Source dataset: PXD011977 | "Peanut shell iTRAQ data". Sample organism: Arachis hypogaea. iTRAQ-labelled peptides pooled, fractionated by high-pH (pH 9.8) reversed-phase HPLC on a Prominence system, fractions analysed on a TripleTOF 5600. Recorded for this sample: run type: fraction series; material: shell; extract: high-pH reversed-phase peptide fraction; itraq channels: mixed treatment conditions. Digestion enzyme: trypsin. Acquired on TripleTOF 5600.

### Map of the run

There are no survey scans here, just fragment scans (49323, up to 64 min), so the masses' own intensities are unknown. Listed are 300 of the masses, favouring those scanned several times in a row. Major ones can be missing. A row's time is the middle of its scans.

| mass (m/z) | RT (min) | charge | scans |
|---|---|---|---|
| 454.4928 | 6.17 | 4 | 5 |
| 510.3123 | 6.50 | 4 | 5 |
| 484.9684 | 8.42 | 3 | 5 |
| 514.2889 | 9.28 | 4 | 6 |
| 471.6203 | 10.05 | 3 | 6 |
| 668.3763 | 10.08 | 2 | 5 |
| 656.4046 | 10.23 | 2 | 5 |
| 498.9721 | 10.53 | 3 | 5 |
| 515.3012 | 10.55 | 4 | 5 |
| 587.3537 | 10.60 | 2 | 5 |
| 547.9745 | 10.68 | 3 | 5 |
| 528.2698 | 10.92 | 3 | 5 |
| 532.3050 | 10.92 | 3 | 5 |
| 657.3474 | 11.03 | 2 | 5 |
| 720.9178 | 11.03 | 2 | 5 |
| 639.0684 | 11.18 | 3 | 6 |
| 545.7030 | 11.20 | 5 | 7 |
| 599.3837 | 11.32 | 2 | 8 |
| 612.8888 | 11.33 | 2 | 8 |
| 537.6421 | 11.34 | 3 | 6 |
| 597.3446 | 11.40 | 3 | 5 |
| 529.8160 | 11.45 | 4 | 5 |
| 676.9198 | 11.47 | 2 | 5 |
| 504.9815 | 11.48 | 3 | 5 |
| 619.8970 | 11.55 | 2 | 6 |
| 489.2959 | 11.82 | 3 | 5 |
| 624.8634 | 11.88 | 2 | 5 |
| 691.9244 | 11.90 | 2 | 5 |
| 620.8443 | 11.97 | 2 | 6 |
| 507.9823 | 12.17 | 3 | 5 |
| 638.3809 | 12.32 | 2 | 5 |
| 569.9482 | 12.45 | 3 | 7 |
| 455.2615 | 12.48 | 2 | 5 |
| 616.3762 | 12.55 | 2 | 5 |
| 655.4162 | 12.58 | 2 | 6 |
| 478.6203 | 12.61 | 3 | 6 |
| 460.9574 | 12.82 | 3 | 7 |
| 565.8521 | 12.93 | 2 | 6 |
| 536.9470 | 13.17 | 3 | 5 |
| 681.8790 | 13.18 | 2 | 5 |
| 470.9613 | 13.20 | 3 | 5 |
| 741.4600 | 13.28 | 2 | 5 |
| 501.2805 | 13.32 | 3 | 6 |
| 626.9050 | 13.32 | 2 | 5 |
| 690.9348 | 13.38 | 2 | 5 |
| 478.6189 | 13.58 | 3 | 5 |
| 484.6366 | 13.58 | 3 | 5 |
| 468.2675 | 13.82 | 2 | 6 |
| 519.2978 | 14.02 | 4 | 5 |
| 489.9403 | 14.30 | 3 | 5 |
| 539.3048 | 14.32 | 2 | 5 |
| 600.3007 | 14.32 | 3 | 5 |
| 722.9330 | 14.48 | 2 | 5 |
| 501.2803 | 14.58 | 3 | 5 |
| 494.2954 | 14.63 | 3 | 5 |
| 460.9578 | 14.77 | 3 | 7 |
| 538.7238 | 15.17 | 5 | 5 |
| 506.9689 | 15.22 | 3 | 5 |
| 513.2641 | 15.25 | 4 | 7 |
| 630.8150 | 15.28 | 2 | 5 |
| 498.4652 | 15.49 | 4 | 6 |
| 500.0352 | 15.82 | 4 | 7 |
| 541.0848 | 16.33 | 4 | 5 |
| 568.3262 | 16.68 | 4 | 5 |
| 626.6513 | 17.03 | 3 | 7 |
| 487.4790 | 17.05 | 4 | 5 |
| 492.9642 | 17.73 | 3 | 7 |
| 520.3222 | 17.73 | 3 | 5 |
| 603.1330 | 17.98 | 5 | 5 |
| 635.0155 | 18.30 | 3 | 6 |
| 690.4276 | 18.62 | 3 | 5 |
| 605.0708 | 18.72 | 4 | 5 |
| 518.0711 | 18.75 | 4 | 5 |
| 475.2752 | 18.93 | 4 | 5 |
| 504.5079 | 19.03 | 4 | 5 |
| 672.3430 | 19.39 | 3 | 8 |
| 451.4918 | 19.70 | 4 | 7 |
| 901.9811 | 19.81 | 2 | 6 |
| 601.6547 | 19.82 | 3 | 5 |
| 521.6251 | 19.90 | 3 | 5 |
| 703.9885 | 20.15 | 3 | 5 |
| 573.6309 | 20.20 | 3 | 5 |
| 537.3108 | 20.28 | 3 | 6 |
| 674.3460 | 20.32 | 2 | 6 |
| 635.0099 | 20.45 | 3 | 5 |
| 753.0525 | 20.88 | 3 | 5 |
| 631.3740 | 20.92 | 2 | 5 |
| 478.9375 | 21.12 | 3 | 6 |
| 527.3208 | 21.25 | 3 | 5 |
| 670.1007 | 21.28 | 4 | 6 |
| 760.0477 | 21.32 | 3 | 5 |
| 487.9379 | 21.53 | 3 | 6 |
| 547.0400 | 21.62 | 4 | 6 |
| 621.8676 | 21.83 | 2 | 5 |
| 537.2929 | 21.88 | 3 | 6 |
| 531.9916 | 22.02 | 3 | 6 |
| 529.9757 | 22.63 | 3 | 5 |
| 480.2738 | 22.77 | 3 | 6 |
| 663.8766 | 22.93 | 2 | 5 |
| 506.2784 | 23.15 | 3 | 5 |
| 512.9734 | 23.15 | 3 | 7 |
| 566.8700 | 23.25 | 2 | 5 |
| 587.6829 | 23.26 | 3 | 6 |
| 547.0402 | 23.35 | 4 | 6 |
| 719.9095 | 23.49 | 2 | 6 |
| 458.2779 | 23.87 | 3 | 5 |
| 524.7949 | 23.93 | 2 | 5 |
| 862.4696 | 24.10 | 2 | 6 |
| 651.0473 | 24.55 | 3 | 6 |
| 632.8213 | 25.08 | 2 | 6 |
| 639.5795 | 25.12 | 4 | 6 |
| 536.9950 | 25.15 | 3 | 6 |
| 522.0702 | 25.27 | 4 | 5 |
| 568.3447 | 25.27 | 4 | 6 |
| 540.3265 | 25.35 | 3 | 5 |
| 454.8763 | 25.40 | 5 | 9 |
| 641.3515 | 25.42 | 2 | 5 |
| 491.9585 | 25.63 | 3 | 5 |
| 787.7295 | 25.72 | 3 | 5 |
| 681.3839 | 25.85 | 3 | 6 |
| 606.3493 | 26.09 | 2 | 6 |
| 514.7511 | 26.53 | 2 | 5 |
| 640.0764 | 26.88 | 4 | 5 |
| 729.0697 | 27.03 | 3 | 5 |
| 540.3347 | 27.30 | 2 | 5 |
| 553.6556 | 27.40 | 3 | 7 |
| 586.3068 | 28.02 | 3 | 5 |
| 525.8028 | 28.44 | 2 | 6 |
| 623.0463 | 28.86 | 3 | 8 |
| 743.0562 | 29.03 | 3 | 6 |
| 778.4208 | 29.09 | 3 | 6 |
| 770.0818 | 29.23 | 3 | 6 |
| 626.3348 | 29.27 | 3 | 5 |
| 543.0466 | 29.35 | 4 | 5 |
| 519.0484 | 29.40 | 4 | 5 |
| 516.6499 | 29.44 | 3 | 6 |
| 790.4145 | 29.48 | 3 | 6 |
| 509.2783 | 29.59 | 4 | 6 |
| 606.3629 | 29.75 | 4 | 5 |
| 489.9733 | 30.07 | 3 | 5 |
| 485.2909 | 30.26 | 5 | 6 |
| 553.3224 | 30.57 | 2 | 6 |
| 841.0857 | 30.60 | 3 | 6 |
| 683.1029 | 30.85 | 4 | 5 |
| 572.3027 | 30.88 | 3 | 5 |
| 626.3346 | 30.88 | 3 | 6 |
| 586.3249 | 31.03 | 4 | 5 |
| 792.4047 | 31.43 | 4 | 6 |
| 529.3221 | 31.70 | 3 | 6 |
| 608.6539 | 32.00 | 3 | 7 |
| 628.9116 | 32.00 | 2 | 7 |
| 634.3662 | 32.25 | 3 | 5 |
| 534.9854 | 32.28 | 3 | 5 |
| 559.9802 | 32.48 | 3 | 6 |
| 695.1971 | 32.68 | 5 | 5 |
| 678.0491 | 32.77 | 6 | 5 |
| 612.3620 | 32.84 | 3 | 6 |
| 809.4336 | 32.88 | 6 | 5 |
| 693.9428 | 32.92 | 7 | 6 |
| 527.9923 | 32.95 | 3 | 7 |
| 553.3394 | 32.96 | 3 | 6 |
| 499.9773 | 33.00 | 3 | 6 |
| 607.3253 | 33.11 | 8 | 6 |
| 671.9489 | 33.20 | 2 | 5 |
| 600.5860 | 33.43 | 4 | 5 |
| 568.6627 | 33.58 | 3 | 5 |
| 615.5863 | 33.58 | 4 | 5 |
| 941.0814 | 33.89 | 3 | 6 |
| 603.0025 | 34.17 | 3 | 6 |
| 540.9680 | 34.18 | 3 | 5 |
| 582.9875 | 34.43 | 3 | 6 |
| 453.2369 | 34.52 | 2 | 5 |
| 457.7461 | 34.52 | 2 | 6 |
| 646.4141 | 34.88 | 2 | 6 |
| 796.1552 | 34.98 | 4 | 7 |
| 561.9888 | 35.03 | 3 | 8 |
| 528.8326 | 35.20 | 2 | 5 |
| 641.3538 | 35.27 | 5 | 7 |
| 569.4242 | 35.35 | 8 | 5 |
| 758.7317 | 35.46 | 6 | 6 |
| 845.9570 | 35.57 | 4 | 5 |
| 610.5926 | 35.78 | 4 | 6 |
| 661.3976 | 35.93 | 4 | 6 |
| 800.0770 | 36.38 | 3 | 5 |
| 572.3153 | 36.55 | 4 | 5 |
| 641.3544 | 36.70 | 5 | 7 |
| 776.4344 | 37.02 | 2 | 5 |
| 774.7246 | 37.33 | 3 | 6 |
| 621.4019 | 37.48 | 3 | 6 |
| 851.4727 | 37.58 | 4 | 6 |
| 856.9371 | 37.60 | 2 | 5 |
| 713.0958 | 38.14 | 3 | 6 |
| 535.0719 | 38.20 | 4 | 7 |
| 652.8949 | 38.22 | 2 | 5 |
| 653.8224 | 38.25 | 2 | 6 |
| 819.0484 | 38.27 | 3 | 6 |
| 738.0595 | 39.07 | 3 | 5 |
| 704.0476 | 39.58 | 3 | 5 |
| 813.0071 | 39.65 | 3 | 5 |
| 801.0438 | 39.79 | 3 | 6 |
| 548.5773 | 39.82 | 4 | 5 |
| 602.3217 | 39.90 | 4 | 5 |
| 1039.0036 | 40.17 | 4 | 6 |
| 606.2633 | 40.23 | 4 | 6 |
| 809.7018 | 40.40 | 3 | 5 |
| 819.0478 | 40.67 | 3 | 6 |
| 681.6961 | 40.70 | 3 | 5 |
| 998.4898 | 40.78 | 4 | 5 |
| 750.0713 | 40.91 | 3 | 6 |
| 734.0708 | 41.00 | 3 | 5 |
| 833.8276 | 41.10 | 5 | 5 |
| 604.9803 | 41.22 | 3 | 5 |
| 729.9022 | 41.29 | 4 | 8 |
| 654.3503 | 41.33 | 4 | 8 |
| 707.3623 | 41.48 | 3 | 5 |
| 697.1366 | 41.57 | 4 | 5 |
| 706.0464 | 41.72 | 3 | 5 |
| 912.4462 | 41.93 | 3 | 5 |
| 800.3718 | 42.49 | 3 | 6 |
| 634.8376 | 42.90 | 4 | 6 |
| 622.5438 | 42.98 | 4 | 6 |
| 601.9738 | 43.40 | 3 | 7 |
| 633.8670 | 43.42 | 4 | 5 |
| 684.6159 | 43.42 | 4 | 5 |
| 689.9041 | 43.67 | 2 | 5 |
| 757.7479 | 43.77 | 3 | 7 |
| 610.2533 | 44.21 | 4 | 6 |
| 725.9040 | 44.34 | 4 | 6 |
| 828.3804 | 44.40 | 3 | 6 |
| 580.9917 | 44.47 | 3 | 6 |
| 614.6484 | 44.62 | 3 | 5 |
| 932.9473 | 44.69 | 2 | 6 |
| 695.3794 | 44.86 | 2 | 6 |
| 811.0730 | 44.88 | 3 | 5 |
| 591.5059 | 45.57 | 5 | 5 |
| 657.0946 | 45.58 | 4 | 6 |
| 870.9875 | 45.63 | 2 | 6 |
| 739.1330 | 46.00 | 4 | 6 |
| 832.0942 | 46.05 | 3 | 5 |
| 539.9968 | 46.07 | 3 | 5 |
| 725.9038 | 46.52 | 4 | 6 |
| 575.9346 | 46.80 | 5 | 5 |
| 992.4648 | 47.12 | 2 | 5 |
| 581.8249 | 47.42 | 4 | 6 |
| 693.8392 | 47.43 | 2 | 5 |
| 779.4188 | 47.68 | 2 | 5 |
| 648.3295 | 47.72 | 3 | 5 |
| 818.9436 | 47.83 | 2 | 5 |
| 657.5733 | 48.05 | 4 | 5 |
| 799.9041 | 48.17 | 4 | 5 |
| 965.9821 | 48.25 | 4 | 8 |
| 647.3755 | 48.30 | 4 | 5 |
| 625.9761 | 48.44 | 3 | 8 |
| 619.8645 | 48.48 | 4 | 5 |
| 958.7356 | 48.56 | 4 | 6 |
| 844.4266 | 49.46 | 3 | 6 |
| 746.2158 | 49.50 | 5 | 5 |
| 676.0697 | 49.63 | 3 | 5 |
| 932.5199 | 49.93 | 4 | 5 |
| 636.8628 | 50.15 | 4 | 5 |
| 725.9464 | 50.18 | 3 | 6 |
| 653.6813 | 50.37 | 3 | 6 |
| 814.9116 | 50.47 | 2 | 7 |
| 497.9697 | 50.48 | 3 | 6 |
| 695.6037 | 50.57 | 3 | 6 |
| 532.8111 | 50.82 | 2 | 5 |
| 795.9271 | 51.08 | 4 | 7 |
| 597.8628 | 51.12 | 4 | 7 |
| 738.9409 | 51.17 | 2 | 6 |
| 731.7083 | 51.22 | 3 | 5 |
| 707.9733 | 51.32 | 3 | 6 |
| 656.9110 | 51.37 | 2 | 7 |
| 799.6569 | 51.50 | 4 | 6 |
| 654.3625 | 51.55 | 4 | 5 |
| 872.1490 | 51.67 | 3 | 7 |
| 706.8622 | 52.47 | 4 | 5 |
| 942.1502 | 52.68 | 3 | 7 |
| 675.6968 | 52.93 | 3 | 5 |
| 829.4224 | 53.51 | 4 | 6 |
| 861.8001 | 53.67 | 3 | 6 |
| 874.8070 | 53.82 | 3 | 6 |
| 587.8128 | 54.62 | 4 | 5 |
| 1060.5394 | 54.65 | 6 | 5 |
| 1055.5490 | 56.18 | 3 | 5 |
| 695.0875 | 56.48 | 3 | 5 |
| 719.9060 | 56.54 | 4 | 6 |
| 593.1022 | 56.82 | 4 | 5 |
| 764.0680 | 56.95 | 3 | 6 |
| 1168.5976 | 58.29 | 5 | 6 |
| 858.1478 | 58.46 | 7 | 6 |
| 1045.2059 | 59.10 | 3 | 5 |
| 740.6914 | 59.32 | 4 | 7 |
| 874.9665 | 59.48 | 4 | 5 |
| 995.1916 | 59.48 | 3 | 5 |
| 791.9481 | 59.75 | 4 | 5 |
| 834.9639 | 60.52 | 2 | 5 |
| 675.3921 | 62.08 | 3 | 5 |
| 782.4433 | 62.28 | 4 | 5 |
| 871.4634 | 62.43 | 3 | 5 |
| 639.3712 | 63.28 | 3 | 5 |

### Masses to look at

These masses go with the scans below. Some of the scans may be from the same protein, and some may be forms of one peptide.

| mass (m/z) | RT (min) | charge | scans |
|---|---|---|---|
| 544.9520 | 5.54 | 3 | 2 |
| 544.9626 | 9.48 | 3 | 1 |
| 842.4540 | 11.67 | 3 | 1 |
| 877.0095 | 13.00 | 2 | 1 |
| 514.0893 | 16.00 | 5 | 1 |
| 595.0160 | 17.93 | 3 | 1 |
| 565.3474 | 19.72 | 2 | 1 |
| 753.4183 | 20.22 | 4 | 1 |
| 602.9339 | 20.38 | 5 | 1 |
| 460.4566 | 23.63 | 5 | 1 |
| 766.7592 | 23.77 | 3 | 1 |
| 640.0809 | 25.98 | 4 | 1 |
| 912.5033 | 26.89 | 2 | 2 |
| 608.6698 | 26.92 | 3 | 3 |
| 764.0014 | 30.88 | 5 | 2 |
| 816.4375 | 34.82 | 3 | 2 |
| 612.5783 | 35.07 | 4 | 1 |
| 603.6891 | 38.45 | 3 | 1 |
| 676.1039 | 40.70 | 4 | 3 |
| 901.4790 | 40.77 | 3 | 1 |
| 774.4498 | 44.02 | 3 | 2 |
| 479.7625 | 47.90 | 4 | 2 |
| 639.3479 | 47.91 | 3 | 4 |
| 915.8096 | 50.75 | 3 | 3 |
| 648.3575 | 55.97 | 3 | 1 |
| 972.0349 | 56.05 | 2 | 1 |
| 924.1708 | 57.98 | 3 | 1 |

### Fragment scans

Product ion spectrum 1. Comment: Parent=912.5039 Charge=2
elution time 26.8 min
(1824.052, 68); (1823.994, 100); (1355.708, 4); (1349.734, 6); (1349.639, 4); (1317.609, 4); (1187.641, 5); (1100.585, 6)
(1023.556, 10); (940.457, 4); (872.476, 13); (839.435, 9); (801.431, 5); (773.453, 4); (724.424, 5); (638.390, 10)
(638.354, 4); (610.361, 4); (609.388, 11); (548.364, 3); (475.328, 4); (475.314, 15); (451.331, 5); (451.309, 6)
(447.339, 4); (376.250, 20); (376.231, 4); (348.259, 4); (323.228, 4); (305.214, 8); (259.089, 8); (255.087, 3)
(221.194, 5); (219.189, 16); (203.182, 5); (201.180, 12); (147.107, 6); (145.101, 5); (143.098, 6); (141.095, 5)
Ion assignments: 348.259 a1, 376.250 b1, 451.309 y1, 475.314 b2, 609.388 y3, 638.390 b3, 724.424 y4, 801.431 b4, 839.435 y5, 872.476 b5, 1023.556 y7, 1100.585 b7, 1823.994 prec
Interpretation: [iTRAQ8plex]-AVYYALDDTGK[iTRAQ8plex]
Assignment confidence: almost certain, 99%
Source protein: Ketol-acid reductoisomerase, chloroplastic (Ahy_B02g057799, A0A445ADB6)

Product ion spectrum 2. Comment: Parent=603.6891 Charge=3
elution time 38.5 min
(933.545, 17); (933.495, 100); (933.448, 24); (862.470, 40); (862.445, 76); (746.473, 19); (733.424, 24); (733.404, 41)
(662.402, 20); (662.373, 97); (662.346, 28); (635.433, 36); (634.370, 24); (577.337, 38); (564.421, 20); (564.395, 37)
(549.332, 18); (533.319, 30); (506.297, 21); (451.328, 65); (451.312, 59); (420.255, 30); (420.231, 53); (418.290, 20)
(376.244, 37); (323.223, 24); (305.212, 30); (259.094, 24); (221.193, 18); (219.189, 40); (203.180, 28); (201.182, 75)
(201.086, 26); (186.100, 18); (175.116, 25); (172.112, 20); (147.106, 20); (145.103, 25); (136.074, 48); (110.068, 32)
Ion assignments: 201.086 int. EA, 305.212 tag ion, 420.231 b1, 451.312 y1, 533.319 b2, 564.395 y2, 634.370 a3, 635.433 y3, 662.373 b3, 733.404 b4, 746.473 y4-NH3, 862.445 b5, 933.495 b6
Interpretation: [iTRAQ8plex]-DLEAEALQALK[iTRAQ8plex]
Assignment confidence: almost certain, 99%
Source protein: Outer envelope protein 80, chloroplastic (Ahy_B07g087615, A0A444YCL4)

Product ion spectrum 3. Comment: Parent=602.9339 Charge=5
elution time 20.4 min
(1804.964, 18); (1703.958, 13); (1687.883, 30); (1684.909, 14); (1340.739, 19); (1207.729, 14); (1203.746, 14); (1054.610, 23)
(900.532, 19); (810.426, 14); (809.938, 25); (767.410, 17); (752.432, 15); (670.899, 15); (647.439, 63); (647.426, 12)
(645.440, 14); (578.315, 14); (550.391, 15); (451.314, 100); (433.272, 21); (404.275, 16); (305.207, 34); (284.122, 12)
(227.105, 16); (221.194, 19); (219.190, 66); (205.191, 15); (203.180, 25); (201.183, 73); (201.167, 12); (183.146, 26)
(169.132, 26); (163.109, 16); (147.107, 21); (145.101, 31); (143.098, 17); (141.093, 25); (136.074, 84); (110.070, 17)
Ion assignments: 136.074 imm Y, 451.314 y1, 550.391 y2, 647.439 y3, 670.899 b7^2, 752.432 b8^2, 809.938 b9^2, 1340.739 b7, 1687.883 b10-H2O, 1804.964 b11
Interpretation: [iTRAQ8plex]-TK[iTRAQ8plex]SEATNYDSVYGEPIPVK[iTRAQ8plex]
Assignment confidence: highly likely, 90%
Source protein: Proteasome subunit alpha type (Ahy_A10g047187, A0A445B1X8)

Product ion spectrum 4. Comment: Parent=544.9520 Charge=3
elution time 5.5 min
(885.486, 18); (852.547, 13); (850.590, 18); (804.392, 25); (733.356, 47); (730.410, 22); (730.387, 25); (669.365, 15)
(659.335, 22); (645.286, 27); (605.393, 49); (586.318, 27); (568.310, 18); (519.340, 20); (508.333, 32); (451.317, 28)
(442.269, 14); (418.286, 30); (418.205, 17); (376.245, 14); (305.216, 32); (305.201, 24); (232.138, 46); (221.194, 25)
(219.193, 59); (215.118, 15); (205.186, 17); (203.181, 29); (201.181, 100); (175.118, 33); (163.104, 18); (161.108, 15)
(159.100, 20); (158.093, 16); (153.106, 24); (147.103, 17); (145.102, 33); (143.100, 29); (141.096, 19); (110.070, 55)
Ion assignments: 110.070 imm H, 158.093 y1-NH3, 175.118 y1, 232.138 y2, 418.205 y4, 442.269 b1, 568.310 b3-H2O, 586.318 b3, 659.335 y7, 730.387 y8, 733.356 b4, 804.392 b5
Interpretation: [iTRAQ8plex]-HSGM[Oxidation]AVAGLAADGR
Assignment confidence: almost certain, 99%
Source protein: Proteasome subunit alpha type (Ahy_A10g047187, A0A445B1X8)

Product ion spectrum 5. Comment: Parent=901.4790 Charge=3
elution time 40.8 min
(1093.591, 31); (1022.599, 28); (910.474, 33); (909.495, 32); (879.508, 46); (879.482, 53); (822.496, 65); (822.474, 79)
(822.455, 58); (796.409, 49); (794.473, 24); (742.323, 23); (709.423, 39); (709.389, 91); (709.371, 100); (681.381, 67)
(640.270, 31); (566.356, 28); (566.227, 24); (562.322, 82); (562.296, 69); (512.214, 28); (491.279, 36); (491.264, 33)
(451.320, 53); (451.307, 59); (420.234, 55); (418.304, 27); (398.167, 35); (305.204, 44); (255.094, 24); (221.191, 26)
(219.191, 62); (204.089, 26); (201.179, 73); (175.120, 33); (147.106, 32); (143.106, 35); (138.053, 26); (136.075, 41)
Ion assignments: 420.234 b1, 451.320 y1, 491.279 b2, 562.322 b3, 566.356 y2, 681.381 y3, 709.389 b4, 796.409 y4, 822.474 b5, 879.482 b6, 909.495 y5, 1093.591 y7
Interpretation: [iTRAQ8plex]-DAAFIGPNENQFAILDDDK[iTRAQ8plex] via the M+1 peak
Assignment confidence: more likely than not, 80%
Not ruled out: [iTRAQ8plex]-DAAFIGPNEN[Deamidated]QFAILDDDK[iTRAQ8plex] (less likely, 10%)
Deamidation and a 13C precursor both add about 1 Da.
Source protein: Uncharacterized protein (Ahy_B05g079543, A0A444ZA72)

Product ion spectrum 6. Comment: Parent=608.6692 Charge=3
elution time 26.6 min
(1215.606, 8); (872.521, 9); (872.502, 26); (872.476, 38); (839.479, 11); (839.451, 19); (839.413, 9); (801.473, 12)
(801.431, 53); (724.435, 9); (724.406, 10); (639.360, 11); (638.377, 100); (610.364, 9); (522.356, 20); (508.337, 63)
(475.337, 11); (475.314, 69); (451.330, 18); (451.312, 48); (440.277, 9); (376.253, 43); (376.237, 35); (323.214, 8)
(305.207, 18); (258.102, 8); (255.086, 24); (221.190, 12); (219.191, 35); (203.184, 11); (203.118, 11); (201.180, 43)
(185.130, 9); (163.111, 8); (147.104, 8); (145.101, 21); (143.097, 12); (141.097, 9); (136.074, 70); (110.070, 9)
The same neutral mass as scan 1, in a different charge state and at about the same time. The peaks in common include scan 1's b1, b2, b3, b4, b5, y1 and y5.
Ion assignments: 136.074 imm Y, 305.207 tag ion, 376.253 b1, 451.312 y1, 475.314 b2, 508.337 y2, 638.377 b3, 724.406 y4, 801.431 b4, 839.451 y5, 872.476 b5, 1215.606 b8
Interpretation: [iTRAQ8plex]-AVYYALDDTGK[iTRAQ8plex]
Assignment confidence: almost certain, 99%
Source protein: Ketol-acid reductoisomerase, chloroplastic (Ahy_B02g057799, A0A445ADB6)

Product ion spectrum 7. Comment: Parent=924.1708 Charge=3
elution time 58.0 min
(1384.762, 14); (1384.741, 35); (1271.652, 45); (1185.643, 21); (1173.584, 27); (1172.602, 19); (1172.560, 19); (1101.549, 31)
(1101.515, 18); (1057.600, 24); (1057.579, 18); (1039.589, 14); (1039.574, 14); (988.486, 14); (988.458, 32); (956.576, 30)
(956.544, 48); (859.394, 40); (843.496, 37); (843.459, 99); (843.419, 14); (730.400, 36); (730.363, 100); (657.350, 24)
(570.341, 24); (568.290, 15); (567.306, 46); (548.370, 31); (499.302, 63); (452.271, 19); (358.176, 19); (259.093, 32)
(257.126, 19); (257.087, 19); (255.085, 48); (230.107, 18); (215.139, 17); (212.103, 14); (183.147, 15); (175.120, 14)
Ion assignments: 175.120 y1, 215.139 int. LT, 257.126 int. QQ, 259.093 int. EE, 358.176 int. TQQ, 499.302 y4, 567.306 b2, 570.341 y5, 730.363 b3, 843.459 b4, 859.394 y7, 956.544 b5, 988.458 y8, 1039.574 b6-H2O, 1057.579 b6, 1101.549 y9, 1172.560 y10, 1185.643 b7, 1271.652 y11, 1384.741 b9
Interpretation: [iTRAQ8plex]-FDYILTQQALVALEEC[Carbamidomethyl]APINR via the M+2 peak
Assignment confidence: almost certain, 98%
Source protein: Ketol-acid reductoisomerase, chloroplastic (Ahy_B02g057799, A0A445ADB6)

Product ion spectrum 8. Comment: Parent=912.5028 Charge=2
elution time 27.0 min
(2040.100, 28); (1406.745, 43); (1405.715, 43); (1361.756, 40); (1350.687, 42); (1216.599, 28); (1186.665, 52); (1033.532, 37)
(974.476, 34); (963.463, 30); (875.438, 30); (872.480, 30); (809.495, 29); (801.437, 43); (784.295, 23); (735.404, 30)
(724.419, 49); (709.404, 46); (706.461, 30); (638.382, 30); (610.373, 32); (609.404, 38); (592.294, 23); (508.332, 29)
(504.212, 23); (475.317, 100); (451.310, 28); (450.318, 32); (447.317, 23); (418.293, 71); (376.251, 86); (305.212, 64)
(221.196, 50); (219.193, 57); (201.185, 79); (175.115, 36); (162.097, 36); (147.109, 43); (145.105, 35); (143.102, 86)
Same precursor as scan 1 and at about the same time. Shared peaks include that scan's b1, b2, b3, b4, b5, y1 and y4.
Ion assignments: 305.212 tag ion, 376.251 b1, 447.317 a2, 451.310 y1, 475.317 b2, 508.332 y2, 638.382 b3, 724.419 y4, 801.437 b4, 872.480 b5
Interpretation: [iTRAQ8plex]-AVYYALDDTGK[iTRAQ8plex]
Assignment confidence: almost certain, 99%
Source protein: Ketol-acid reductoisomerase, chloroplastic (Ahy_B02g057799, A0A445ADB6)

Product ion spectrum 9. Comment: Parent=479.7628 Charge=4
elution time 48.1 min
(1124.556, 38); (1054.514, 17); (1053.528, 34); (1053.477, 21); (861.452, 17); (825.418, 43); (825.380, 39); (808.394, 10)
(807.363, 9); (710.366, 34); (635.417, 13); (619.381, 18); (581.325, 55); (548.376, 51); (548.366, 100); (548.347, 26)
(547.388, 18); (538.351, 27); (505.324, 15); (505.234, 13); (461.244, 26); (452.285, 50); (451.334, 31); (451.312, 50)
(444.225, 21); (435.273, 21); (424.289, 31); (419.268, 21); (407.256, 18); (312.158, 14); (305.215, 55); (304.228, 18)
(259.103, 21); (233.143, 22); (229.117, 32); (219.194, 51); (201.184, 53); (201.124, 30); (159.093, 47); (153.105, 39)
Ion assignments: 305.215 tag ion, 424.289 a1, 451.312 y1, 452.285 b1, 548.376 y2, 581.325 b2, 710.366 b3, 825.380 b4, 1124.556 b7
Interpretation: [iTRAQ8plex]-FEEDLDAMLPK[iTRAQ8plex]
Assignment confidence: almost certain, 99%
Source protein: Formate dehydrogenase, mitochondrial (Ahy_A05g022553, A0A444Z225)

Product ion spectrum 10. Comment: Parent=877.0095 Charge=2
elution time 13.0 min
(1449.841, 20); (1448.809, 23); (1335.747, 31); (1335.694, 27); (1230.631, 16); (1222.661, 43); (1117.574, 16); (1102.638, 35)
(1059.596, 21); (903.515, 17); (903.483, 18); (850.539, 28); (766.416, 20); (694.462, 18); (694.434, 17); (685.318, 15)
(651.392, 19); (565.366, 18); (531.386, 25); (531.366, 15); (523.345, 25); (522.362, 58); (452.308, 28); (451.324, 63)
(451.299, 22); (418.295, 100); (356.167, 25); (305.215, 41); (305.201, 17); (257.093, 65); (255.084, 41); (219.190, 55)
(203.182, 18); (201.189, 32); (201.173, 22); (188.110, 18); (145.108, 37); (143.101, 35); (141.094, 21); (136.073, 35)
Ion assignments: 136.073 imm Y, 305.215 tag ion, 418.295 b1, 451.324 y1, 522.362 y2, 531.386 b2, 651.392 y3, 694.434 b3, 766.416 y4, 850.539 b5, 903.483 y5, 1059.596 y7, 1102.638 b7, 1222.661 y8, 1335.747 y9
Interpretation: [iTRAQ8plex]-IIYGVHDEAK[iTRAQ8plex]
Assignment confidence: almost certain, 99%
Source protein: Proteasome subunit alpha type (Ahy_A10g047187, A0A445B1X8)

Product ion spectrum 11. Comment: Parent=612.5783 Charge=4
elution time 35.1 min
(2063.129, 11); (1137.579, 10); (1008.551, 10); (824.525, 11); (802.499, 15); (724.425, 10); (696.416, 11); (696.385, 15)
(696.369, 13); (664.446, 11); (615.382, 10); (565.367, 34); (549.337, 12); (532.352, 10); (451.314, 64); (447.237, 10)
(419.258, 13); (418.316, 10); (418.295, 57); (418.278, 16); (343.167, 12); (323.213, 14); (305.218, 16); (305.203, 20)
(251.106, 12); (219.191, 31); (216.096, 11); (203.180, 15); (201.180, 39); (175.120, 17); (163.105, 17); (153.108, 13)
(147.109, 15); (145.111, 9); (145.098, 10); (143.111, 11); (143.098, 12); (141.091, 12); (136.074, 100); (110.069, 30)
Ion assignments: 136.074 imm Y, 418.295 b1, 451.314 y1, 565.367 b2, 664.446 b3, 824.525 y4, 1137.579 b7
Interpretation: [iTRAQ8plex]-LFVDDNESQVDGPLYK[iTRAQ8plex]
Assignment confidence: highly likely, 90%
Source protein: Probable cytosolic iron-sulfur protein assembly protein CIAO1 homolog (Ahy_A06g028193, A0A445CQL3)

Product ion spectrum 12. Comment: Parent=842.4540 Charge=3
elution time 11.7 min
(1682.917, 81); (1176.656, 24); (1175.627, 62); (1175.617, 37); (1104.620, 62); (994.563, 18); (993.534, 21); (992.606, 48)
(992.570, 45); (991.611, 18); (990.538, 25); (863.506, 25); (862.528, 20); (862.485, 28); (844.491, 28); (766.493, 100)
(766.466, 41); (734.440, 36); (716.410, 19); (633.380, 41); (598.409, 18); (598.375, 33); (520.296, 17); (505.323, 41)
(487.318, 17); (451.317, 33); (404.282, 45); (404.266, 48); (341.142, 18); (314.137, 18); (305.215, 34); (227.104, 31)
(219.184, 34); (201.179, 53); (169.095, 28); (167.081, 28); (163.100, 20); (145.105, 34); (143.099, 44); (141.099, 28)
Ion assignments: 404.282 b1, 451.317 y1, 487.318 b2-H2O, 505.323 b2, 598.375 y2, 633.380 b3, 716.410 b4-H2O, 734.440 b4, 766.466 y4, 844.491 b5-H2O, 862.485 b5, 990.538 b6, 992.570 y6, 1175.627 b8
Interpretation: [iTRAQ8plex]-VTQTQQNAPSSSPEPAFK[iTRAQ8plex]
Assignment confidence: almost certain, 99%
Source protein: 4-hydroxyphenylpyruvate dioxygenase (Ahy_A07g031416, A0A445C3S2)

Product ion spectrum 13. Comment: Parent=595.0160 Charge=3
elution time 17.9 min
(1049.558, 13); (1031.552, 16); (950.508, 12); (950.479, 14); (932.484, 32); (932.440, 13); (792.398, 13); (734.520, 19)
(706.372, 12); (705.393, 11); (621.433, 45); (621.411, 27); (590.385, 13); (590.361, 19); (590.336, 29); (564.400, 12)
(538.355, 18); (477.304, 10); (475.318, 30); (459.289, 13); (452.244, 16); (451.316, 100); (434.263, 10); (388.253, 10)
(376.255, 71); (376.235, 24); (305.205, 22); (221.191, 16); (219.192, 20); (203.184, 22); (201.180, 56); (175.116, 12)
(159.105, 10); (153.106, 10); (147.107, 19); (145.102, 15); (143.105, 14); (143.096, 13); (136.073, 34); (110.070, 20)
Ion assignments: 376.255 b1, 451.316 y1, 475.318 b2, 564.400 y2, 590.336 b3, 621.433 y3, 734.520 y4, 792.398 b5, 950.479 b7, 1049.558 b8
Interpretation: [iTRAQ8plex]-AVDN[Deamidated]SGTVIGIK[iTRAQ8plex]
Assignment confidence: highly likely, 95%
Source protein: Proteasome subunit alpha type (Ahy_A10g047187, A0A445B1X8)

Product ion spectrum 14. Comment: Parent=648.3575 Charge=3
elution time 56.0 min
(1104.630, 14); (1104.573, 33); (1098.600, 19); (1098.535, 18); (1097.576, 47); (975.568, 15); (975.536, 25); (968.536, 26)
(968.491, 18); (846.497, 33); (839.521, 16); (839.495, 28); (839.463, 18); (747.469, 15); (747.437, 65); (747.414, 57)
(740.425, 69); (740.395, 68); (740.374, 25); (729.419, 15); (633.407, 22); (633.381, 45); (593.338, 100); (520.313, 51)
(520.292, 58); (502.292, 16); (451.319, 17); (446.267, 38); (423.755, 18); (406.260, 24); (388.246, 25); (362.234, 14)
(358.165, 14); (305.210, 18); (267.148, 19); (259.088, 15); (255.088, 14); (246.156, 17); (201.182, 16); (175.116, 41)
Ion assignments: 175.116 y1, 246.156 y2, 305.210 tag ion, 406.260 b1, 446.267 y4, 502.292 b2-H2O, 520.313 b2, 593.338 y5, 633.381 b3, 729.419 b4-H2O, 740.395 y6, 747.437 b4, 839.463 y7, 846.497 b5, 968.536 y8, 975.536 b6, 1097.576 y9, 1104.573 b7
Interpretation: [iTRAQ8plex]-TNLNVEEVFFSIAR
Assignment confidence: almost certain, 99%
Source protein: Ras-related protein (Ahy_B06g082010, A0A444YMM6)

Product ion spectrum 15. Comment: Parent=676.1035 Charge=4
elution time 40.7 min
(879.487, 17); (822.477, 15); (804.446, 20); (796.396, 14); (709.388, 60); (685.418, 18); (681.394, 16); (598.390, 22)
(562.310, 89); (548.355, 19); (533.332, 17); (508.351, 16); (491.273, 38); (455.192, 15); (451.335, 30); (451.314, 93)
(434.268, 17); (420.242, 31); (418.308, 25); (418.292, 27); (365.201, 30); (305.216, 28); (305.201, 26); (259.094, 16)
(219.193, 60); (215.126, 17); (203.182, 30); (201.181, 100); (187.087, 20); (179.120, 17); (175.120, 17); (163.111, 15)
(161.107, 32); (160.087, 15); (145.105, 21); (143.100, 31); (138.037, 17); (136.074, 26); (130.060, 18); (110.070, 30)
Ion assignments: 420.242 b1, 451.314 y1, 491.273 b2, 562.310 b3, 709.388 b4, 796.396 y4, 804.446 b5-H2O, 822.477 b5, 879.487 b6
Interpretation: [iTRAQ8plex]-DAAFIGPNENQFAILDDDK[iTRAQ8plex]
Assignment confidence: highly likely, 90%
Source protein: Uncharacterized protein (Ahy_B05g079543, A0A444ZA72)

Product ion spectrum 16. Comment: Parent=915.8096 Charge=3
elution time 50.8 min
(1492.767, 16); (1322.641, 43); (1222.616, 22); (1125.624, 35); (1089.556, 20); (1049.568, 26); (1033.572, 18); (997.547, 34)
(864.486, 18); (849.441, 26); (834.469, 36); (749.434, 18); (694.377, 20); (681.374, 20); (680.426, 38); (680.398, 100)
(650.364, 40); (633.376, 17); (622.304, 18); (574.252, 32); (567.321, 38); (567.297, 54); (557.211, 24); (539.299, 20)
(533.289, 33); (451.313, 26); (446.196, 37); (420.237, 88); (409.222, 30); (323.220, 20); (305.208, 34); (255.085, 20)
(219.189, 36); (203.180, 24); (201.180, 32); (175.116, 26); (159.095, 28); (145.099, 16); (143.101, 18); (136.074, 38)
Ion assignments: 136.074 imm Y, 175.116 y1, 409.222 y3, 420.237 b1, 650.364 y6, 680.398 b3, 749.434 y7, 834.469 b5, 997.547 b6, 1049.568 y9, 1322.641 y12, 1492.767 y14
Interpretation: [iTRAQ8plex]-N[Deamidated]FLPGYQQAVTGDWNVAGIAYR
Assignment confidence: almost certain, 99%
Source protein: Formate dehydrogenase, mitochondrial (Ahy_A05g022553, A0A444Z225)

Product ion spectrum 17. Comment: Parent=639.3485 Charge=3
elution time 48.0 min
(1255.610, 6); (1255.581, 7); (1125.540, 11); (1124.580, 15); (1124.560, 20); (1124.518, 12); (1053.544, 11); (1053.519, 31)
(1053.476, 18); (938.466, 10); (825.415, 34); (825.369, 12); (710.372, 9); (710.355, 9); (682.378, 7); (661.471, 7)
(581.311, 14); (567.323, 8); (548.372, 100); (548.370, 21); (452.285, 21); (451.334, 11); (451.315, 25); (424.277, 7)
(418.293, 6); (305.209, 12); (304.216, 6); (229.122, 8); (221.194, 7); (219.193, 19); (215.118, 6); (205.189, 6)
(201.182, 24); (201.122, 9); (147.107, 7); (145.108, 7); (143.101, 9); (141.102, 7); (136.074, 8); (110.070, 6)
The same neutral mass as scan 9, in a different charge state and at about the same time. The peaks in common include scan 9's b1, b3, b7, y1 and y2.
Ion assignments: 451.315 y1, 452.285 b1, 548.370 y2, 682.378 a3, 710.372 b3, 938.466 b5, 1053.519 b6, 1124.560 b7, 1255.581 b8
Interpretation: [iTRAQ8plex]-FEEDLDAMLPK[iTRAQ8plex]
Assignment confidence: almost certain, 99%
Source protein: Formate dehydrogenase, mitochondrial (Ahy_A05g022553, A0A444Z225)

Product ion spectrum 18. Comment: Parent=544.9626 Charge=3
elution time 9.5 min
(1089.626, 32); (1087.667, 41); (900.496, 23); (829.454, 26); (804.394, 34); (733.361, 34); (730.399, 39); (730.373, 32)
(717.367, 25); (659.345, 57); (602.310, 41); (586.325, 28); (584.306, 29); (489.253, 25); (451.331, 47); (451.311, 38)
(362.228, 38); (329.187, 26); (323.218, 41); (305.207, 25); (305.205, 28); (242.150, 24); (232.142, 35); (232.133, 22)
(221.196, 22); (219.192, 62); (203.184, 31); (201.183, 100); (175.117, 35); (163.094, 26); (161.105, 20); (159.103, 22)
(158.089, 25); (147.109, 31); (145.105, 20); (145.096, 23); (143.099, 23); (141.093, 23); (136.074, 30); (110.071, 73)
The same precursor as scan 4, but 4 min later. Recurring here: that scan's b3, b4, b5, y1, y2, y7 and y8.
Ion assignments: 110.071 imm H, 175.117 y1, 232.142 y2, 242.150 int. AVA, 584.306 y6-H2O, 586.325 b3, 659.345 y7, 730.373 y8, 733.361 b4, 804.394 b5, 829.454 y9, 900.496 y10
Interpretation: [iTRAQ8plex]-HSGM[Oxidation]AVAGLAADGR
Assignment confidence: highly likely, 90%
Source protein: Proteasome subunit alpha type (Ahy_A10g047187, A0A445B1X8)

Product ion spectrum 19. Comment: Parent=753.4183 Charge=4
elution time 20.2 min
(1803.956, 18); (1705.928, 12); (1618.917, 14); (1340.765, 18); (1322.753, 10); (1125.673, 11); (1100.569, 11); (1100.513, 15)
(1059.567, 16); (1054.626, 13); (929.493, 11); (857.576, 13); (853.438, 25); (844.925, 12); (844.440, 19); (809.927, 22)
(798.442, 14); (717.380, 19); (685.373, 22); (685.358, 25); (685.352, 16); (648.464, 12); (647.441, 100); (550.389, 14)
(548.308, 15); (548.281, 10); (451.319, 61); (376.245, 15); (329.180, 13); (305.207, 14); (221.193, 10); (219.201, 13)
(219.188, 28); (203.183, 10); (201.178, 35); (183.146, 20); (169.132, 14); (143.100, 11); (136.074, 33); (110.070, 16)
The same neutral mass as scan 3, in a different charge state and at about the same time. Recurring here: scan 3's b7, b9^2, y1, y2 and y3.
Ion assignments: 136.074 imm Y, 451.319 y1, 550.389 y2, 647.441 y3, 809.927 b9^2, 844.440 b10-H2O^2, 844.925 b10-NH3^2, 853.438 b10^2, 857.576 y5, 1054.626 b4, 1125.673 b5, 1322.753 b7-H2O, 1340.765 b7
Interpretation: [iTRAQ8plex]-TK[iTRAQ8plex]SEATNYDSVYGEPIPVK[iTRAQ8plex]
Assignment confidence: almost certain, 99%
Source protein: Proteasome subunit alpha type (Ahy_A10g047187, A0A445B1X8)

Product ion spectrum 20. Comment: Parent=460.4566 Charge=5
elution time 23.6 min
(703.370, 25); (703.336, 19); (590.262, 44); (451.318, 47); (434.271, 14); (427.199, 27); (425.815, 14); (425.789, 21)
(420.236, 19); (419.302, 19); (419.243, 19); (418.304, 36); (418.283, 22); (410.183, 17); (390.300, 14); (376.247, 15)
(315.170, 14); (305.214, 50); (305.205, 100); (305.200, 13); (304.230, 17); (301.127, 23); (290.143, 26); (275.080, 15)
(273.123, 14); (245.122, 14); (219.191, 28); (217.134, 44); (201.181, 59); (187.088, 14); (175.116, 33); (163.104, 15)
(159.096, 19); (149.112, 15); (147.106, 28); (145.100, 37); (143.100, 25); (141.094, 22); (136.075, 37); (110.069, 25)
Ion assignments: 110.069 imm H, 136.075 imm Y, 175.116 y1, 290.143 y2, 390.300 a1, 427.199 y3, 590.262 y4, 703.336 y5
Interpretation: [iTRAQ8plex]-LK[iTRAQ8plex]PFNC[Carbamidomethyl]NLLYHDR
Assignment confidence: highly likely, 90%
Source protein: Formate dehydrogenase, mitochondrial (Ahy_A05g022553, A0A444Z225)

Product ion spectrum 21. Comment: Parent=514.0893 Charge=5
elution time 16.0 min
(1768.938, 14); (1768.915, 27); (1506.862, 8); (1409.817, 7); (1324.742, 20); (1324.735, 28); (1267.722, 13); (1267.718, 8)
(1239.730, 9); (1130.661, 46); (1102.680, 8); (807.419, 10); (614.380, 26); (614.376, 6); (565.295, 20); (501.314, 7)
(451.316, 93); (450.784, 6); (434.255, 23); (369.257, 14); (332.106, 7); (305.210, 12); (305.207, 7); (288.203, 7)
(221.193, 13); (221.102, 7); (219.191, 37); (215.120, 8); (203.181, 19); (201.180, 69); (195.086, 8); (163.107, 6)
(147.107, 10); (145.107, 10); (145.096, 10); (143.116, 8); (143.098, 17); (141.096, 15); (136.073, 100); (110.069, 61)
Ion assignments: 110.069 imm H, 136.073 imm Y, 195.086 int. HG, 305.210 tag ion, 332.106 int. SED, 369.257 b1^2, 451.316 y1, 501.314 b3^2, 614.380 y2, 1130.661 b4, 1239.730 a5, 1267.722 b5, 1324.742 b6, 1768.938 b10
Interpretation: [iTRAQ8plex]-K[iTRAQ8plex]YTEHGISEDLAYK[iTRAQ8plex]
Assignment confidence: almost certain, 99%
Source protein: Ketol-acid reductoisomerase, chloroplastic (Ahy_B02g057799, A0A445ADB6)

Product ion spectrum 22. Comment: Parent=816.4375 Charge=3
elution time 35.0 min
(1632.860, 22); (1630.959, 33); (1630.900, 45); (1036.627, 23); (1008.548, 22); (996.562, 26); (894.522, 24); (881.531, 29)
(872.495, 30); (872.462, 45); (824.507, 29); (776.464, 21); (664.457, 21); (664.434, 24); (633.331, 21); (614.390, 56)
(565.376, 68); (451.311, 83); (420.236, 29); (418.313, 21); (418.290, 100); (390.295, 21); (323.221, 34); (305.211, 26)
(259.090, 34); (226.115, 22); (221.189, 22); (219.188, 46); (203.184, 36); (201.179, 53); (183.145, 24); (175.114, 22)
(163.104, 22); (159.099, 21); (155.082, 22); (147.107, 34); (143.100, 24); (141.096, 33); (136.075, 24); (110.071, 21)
Same neutral mass as scan 11, in a different charge state and at about the same time. Shared peaks include scan 11's b1, b2, b3, y1 and y4.
Ion assignments: 136.075 imm Y, 305.211 tag ion, 390.295 a1, 418.290 b1, 451.311 y1, 565.376 b2, 614.390 y2, 664.434 b3, 824.507 y4, 881.531 y5, 996.562 y6, 1008.548 b6
Interpretation: [iTRAQ8plex]-LFVDDNESQVDGPLYK[iTRAQ8plex]
Assignment confidence: almost certain, 99%
Source protein: Probable cytosolic iron-sulfur protein assembly protein CIAO1 homolog (Ahy_A06g028193, A0A445CQL3)

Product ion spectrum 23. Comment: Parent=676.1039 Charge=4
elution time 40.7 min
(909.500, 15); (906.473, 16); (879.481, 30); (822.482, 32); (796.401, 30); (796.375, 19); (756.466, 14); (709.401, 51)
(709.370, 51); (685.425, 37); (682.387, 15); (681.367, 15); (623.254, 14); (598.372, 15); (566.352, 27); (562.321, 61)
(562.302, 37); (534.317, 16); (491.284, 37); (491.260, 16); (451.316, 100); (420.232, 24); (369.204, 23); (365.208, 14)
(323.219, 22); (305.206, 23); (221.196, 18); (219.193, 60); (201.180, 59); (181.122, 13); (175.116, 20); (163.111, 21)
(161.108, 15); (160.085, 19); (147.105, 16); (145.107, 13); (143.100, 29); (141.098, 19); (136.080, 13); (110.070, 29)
Same precursor as scan 15 and at about the same time. Recurring here: that scan's b1, b2, b3, b5, b6, y1 and y4.
Ion assignments: 420.232 b1, 451.316 y1, 491.284 b2, 534.317 a3, 562.321 b3, 566.352 y2, 681.367 y3, 709.370 b4, 796.401 y4, 822.482 b5, 879.481 b6, 909.500 y5
Interpretation: [iTRAQ8plex]-DAAFIGPNENQFAILDDDK[iTRAQ8plex]
Assignment confidence: almost certain, 99%
Source protein: Uncharacterized protein (Ahy_B05g079543, A0A444ZA72)

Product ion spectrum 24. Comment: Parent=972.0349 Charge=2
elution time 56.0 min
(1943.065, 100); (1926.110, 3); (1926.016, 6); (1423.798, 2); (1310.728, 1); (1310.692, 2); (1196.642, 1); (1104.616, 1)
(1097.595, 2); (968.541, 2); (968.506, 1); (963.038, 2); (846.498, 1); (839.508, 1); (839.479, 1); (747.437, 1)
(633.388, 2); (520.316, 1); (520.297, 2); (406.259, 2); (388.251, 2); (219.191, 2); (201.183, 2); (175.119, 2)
The same neutral mass as scan 14, in a different charge state and at about the same time. Shared peaks include that scan's b1, b3, b4, b5, y1 and y7.
Ion assignments: 175.119 y1, 406.259 b1, 520.297 b2, 633.388 b3, 747.437 b4, 839.479 y7, 846.498 b5, 963.038 prec-H2O^2, 968.506 y8, 1196.642 y10, 1310.692 y11, 1943.065 prec
Interpretation: [iTRAQ8plex]-TNLNVEEVFFSIAR
Assignment confidence: highly likely, 90%
Source protein: Ras-related protein (Ahy_B06g082010, A0A444YMM6)

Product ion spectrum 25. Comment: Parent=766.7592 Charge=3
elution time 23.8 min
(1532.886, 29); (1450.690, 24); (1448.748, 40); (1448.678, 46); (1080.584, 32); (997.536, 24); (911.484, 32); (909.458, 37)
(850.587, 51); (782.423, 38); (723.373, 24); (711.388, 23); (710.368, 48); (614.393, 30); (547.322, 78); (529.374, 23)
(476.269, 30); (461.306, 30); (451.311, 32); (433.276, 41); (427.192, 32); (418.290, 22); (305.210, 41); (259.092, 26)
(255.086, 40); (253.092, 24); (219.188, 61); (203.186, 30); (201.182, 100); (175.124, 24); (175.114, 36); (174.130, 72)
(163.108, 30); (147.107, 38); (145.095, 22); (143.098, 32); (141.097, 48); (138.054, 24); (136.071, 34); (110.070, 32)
Ion assignments: 110.070 imm H, 305.210 tag ion, 418.290 b1, 850.587 b2, 1448.678 y11
Interpretation: [iTRAQ8plex]-LK[iTRAQ8plex]PFNC[Carbamidomethyl]NLLYHDR
Assignment confidence: about even, 60%
Not ruled out: another sequence or form (about even, 40%)
Source protein: Formate dehydrogenase, mitochondrial (Ahy_A05g022553, A0A444Z225), if the peptide is right

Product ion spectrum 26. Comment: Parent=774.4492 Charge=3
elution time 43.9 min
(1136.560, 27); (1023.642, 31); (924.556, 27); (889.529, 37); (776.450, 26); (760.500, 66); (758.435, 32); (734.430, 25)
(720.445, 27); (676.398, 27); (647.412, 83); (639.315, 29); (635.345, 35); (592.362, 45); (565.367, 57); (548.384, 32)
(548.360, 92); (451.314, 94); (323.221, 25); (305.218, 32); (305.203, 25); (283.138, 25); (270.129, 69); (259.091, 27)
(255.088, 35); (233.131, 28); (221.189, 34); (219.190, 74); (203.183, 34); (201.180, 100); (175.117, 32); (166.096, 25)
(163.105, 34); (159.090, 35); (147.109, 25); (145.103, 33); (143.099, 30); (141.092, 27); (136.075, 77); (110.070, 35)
Ion assignments: none made
Interpretation: no reliable match

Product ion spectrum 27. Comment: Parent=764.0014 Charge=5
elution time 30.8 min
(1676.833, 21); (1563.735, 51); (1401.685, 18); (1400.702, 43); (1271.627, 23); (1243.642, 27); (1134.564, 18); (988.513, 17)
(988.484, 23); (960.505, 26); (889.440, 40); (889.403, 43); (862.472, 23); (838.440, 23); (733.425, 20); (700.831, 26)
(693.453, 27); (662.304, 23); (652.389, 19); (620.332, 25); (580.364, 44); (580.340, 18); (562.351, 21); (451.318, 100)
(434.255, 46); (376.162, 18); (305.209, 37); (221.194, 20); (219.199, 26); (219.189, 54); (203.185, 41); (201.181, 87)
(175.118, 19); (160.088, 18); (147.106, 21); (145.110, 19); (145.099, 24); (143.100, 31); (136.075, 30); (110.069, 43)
Ion assignments: 110.069 imm H, 136.075 imm Y, 434.255 b1, 451.318 y1, 562.351 y2-H2O, 580.364 y2, 620.332 b2, 693.453 y3, 700.831 b9^2, 733.425 b3, 862.472 b4, 1134.564 b7, 1243.642 a8, 1271.627 b8, 1400.702 b9, 1563.735 b10, 1676.833 b11
Interpretation: [iTRAQ8plex]-EWLESQGHEYIVTDDK[iTRAQ8plex]EGPDSVLEK[iTRAQ8plex]
Assignment confidence: almost certain, 99%
Source protein: Formate dehydrogenase, mitochondrial (Ahy_A05g022553, A0A444Z225)

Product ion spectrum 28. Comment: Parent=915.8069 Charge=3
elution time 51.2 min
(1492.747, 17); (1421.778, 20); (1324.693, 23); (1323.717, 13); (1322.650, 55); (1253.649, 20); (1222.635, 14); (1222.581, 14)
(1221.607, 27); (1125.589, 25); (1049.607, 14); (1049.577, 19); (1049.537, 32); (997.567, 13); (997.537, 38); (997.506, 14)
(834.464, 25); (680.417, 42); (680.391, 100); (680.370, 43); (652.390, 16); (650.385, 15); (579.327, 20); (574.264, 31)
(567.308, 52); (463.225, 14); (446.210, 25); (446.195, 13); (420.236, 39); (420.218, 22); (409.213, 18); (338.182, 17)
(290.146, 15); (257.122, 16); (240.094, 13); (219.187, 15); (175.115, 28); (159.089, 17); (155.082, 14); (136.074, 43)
Same precursor as scan 16 and at about the same time. Shared peaks include scan 16's b1, b3, b5, b6, y3, y12 and y14.
Ion assignments: 136.074 imm Y, 155.082 int. PG, 159.089 imm W, 338.182 y2, 409.213 y3, 420.236 b1, 567.308 b2, 574.264 int. PGYQQ, 579.327 y5, 652.390 a3, 680.391 b3, 834.464 b5, 997.537 b6, 1049.537 y9, 1125.589 b7, 1221.607 y11, 1253.649 b8, 1322.650 y12, 1324.693 b9, 1492.747 y14
Interpretation: [iTRAQ8plex]-N[Deamidated]FLPGYQQAVTGDWNVAGIAYR
Assignment confidence: almost certain, 99%
Source protein: Formate dehydrogenase, mitochondrial (Ahy_A05g022553, A0A444Z225)

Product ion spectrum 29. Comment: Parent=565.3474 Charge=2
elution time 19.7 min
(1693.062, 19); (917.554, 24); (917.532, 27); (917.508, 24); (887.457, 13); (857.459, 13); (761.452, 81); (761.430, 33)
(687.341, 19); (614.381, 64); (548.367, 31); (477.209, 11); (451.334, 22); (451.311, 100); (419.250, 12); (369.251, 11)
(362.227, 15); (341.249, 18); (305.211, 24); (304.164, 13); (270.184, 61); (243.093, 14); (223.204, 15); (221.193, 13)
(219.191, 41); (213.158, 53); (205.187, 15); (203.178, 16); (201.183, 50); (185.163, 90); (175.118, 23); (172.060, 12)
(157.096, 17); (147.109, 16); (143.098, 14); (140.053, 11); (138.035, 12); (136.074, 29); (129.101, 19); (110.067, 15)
Ion assignments: 129.101 int. VG-CO, 136.074 imm Y, 157.096 int. VG, 185.163 a2, 213.158 b2, 270.184 b3, 304.164 int. GVF, 305.211 tag ion, 369.251 b4, 451.311 y1, 614.381 y2, 761.452 y3, 917.532 y5
Interpretation: IVGVFYK[iTRAQ8plex]
Assignment confidence: highly likely, 95%
Source protein: Formate dehydrogenase, mitochondrial (Ahy_A05g022553, A0A444Z225)

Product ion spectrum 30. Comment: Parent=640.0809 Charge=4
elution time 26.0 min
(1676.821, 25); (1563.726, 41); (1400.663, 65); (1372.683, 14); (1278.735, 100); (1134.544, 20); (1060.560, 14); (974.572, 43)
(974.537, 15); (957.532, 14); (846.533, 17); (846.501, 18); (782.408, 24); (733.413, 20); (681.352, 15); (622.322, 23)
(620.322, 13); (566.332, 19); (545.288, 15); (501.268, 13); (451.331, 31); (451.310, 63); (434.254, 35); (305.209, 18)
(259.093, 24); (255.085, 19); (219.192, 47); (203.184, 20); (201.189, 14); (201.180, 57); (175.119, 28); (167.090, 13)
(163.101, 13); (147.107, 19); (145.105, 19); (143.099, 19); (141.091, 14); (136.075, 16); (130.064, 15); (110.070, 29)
Relative to scan 27, the neutral mass is about 1258.68 Da lighter. Shared peaks include scan 27's b1, b2, b3, b7, b10, b11 and y1.
Ion assignments: 110.070 imm H, 136.075 imm Y, 305.209 tag ion, 434.254 b1, 451.310 y1, 566.332 y2, 620.322 b2, 733.413 b3, 782.408 y4, 1134.544 b7, 1400.663 b9, 1563.726 b10, 1676.821 b11
Interpretation: [iTRAQ8plex]-EWLESQGHEYIVTDDK[iTRAQ8plex]
Assignment confidence: highly likely, 90%
Source protein: Formate dehydrogenase, mitochondrial (Ahy_A05g022553, A0A444Z225)

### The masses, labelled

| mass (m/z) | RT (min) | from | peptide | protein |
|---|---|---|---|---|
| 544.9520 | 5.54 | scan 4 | [iTRAQ8plex]-HSGM[Oxidation]AVAGLAADGR | Proteasome subunit alpha type (A0A445B1X8) |
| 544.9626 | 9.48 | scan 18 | [iTRAQ8plex]-HSGM[Oxidation]AVAGLAADGR | Proteasome subunit alpha type (A0A445B1X8) |
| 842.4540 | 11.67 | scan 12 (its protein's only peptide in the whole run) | [iTRAQ8plex]-VTQTQQNAPSSSPEPAFK[iTRAQ8plex] | 4-hydroxyphenylpyruvate dioxygenase (A0A445C3S2) (rests on one peptide) |
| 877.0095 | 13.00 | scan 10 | [iTRAQ8plex]-IIYGVHDEAK[iTRAQ8plex] | Proteasome subunit alpha type (A0A445B1X8) |
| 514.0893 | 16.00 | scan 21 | [iTRAQ8plex]-K[iTRAQ8plex]YTEHGISEDLAYK[iTRAQ8plex] | Ketol-acid reductoisomerase, chloroplastic (A0A445ADB6) |
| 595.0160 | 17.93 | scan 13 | [iTRAQ8plex]-AVDN[Deamidated]SGTVIGIK[iTRAQ8plex] | Proteasome subunit alpha type (A0A445B1X8) |
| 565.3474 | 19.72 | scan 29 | IVGVFYK[iTRAQ8plex] | Formate dehydrogenase, mitochondrial (A0A444Z225) |
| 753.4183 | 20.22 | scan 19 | [iTRAQ8plex]-TK[iTRAQ8plex]SEATNYDSVYGEPIPVK[iTRAQ8plex] | Proteasome subunit alpha type (A0A445B1X8) |
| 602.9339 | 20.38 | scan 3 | [iTRAQ8plex]-TK[iTRAQ8plex]SEATNYDSVYGEPIPVK[iTRAQ8plex] | Proteasome subunit alpha type (A0A445B1X8) |
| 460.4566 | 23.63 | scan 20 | [iTRAQ8plex]-LK[iTRAQ8plex]PFNC[Carbamidomethyl]NLLYHDR | Formate dehydrogenase, mitochondrial (A0A444Z225) |
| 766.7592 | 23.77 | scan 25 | [iTRAQ8plex]-LK[iTRAQ8plex]PFNC[Carbamidomethyl]NLLYHDR (uncertain) | Formate dehydrogenase, mitochondrial (A0A444Z225), if the peptide is right |
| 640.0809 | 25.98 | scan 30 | [iTRAQ8plex]-EWLESQGHEYIVTDDK[iTRAQ8plex] | Formate dehydrogenase, mitochondrial (A0A444Z225) |
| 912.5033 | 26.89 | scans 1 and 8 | [iTRAQ8plex]-AVYYALDDTGK[iTRAQ8plex] | Ketol-acid reductoisomerase, chloroplastic (A0A445ADB6) |
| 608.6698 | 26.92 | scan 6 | [iTRAQ8plex]-AVYYALDDTGK[iTRAQ8plex] | Ketol-acid reductoisomerase, chloroplastic (A0A445ADB6) |
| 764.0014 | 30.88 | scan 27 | [iTRAQ8plex]-EWLESQGHEYIVTDDK[iTRAQ8plex]EGPDSVLEK[iTRAQ8plex] | Formate dehydrogenase, mitochondrial (A0A444Z225) |
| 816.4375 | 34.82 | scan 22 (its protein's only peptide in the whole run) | [iTRAQ8plex]-LFVDDNESQVDGPLYK[iTRAQ8plex] | Probable cytosolic iron-sulfur protein assembly protein CIAO1 homolog (A0A445CQL3) (rests on one peptide) |
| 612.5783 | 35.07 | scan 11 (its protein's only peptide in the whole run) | [iTRAQ8plex]-LFVDDNESQVDGPLYK[iTRAQ8plex] | Probable cytosolic iron-sulfur protein assembly protein CIAO1 homolog (A0A445CQL3) (rests on one peptide) |
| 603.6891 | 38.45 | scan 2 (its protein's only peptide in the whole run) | [iTRAQ8plex]-DLEAEALQALK[iTRAQ8plex] | Outer envelope protein 80, chloroplastic (A0A444YCL4) (rests on one peptide) |
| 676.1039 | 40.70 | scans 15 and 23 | [iTRAQ8plex]-DAAFIGPNENQFAILDDDK[iTRAQ8plex] | Uncharacterized protein (A0A444ZA72) |
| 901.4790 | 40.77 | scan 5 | [iTRAQ8plex]-DAAFIGPNENQFAILDDDK[iTRAQ8plex] via the M+1 peak (uncertain) | Uncharacterized protein (A0A444ZA72) |
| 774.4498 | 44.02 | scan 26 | unassigned | - |
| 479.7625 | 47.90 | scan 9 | [iTRAQ8plex]-FEEDLDAMLPK[iTRAQ8plex] | Formate dehydrogenase, mitochondrial (A0A444Z225) |
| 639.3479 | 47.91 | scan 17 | [iTRAQ8plex]-FEEDLDAMLPK[iTRAQ8plex] | Formate dehydrogenase, mitochondrial (A0A444Z225) |
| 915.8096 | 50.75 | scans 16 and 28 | [iTRAQ8plex]-N[Deamidated]FLPGYQQAVTGDWNVAGIAYR | Formate dehydrogenase, mitochondrial (A0A444Z225) |
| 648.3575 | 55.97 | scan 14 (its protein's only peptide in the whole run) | [iTRAQ8plex]-TNLNVEEVFFSIAR | Ras-related protein (A0A444YMM6) (rests on one peptide) |
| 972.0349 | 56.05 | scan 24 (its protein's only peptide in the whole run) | [iTRAQ8plex]-TNLNVEEVFFSIAR | Ras-related protein (A0A444YMM6) (rests on one peptide) |
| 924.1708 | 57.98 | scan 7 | [iTRAQ8plex]-FDYILTQQALVALEEC[Carbamidomethyl]APINR via the M+2 peak | Ketol-acid reductoisomerase, chloroplastic (A0A445ADB6) |

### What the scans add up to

- Scans 1, 6, 7, 8 and 21: 3 peptides of Ketol-acid reductoisomerase, chloroplastic (Ahy_B02g057799, A0A445ADB6). These scans cover residues 334-347, 368-378 and 529-549 of its 593 residues.
- Scans 3, 4, 10, 13, 18 and 19: 4 peptides of Proteasome subunit alpha type (Ahy_A10g047187, A0A445B1X8). These scans cover residues 30-41, 73-86, 92-110 and 234-243 of its 287 residues.
- Scans 9, 16, 17, 20, 27, 28, 29 and 30: 6 peptides of Formate dehydrogenase, mitochondrial (Ahy_A05g022553, A0A444Z225). These scans cover residues 37-43, 66-90, 169-190, 215-227 and 242-252 of its 383 residues. Scan 25 may belong here too.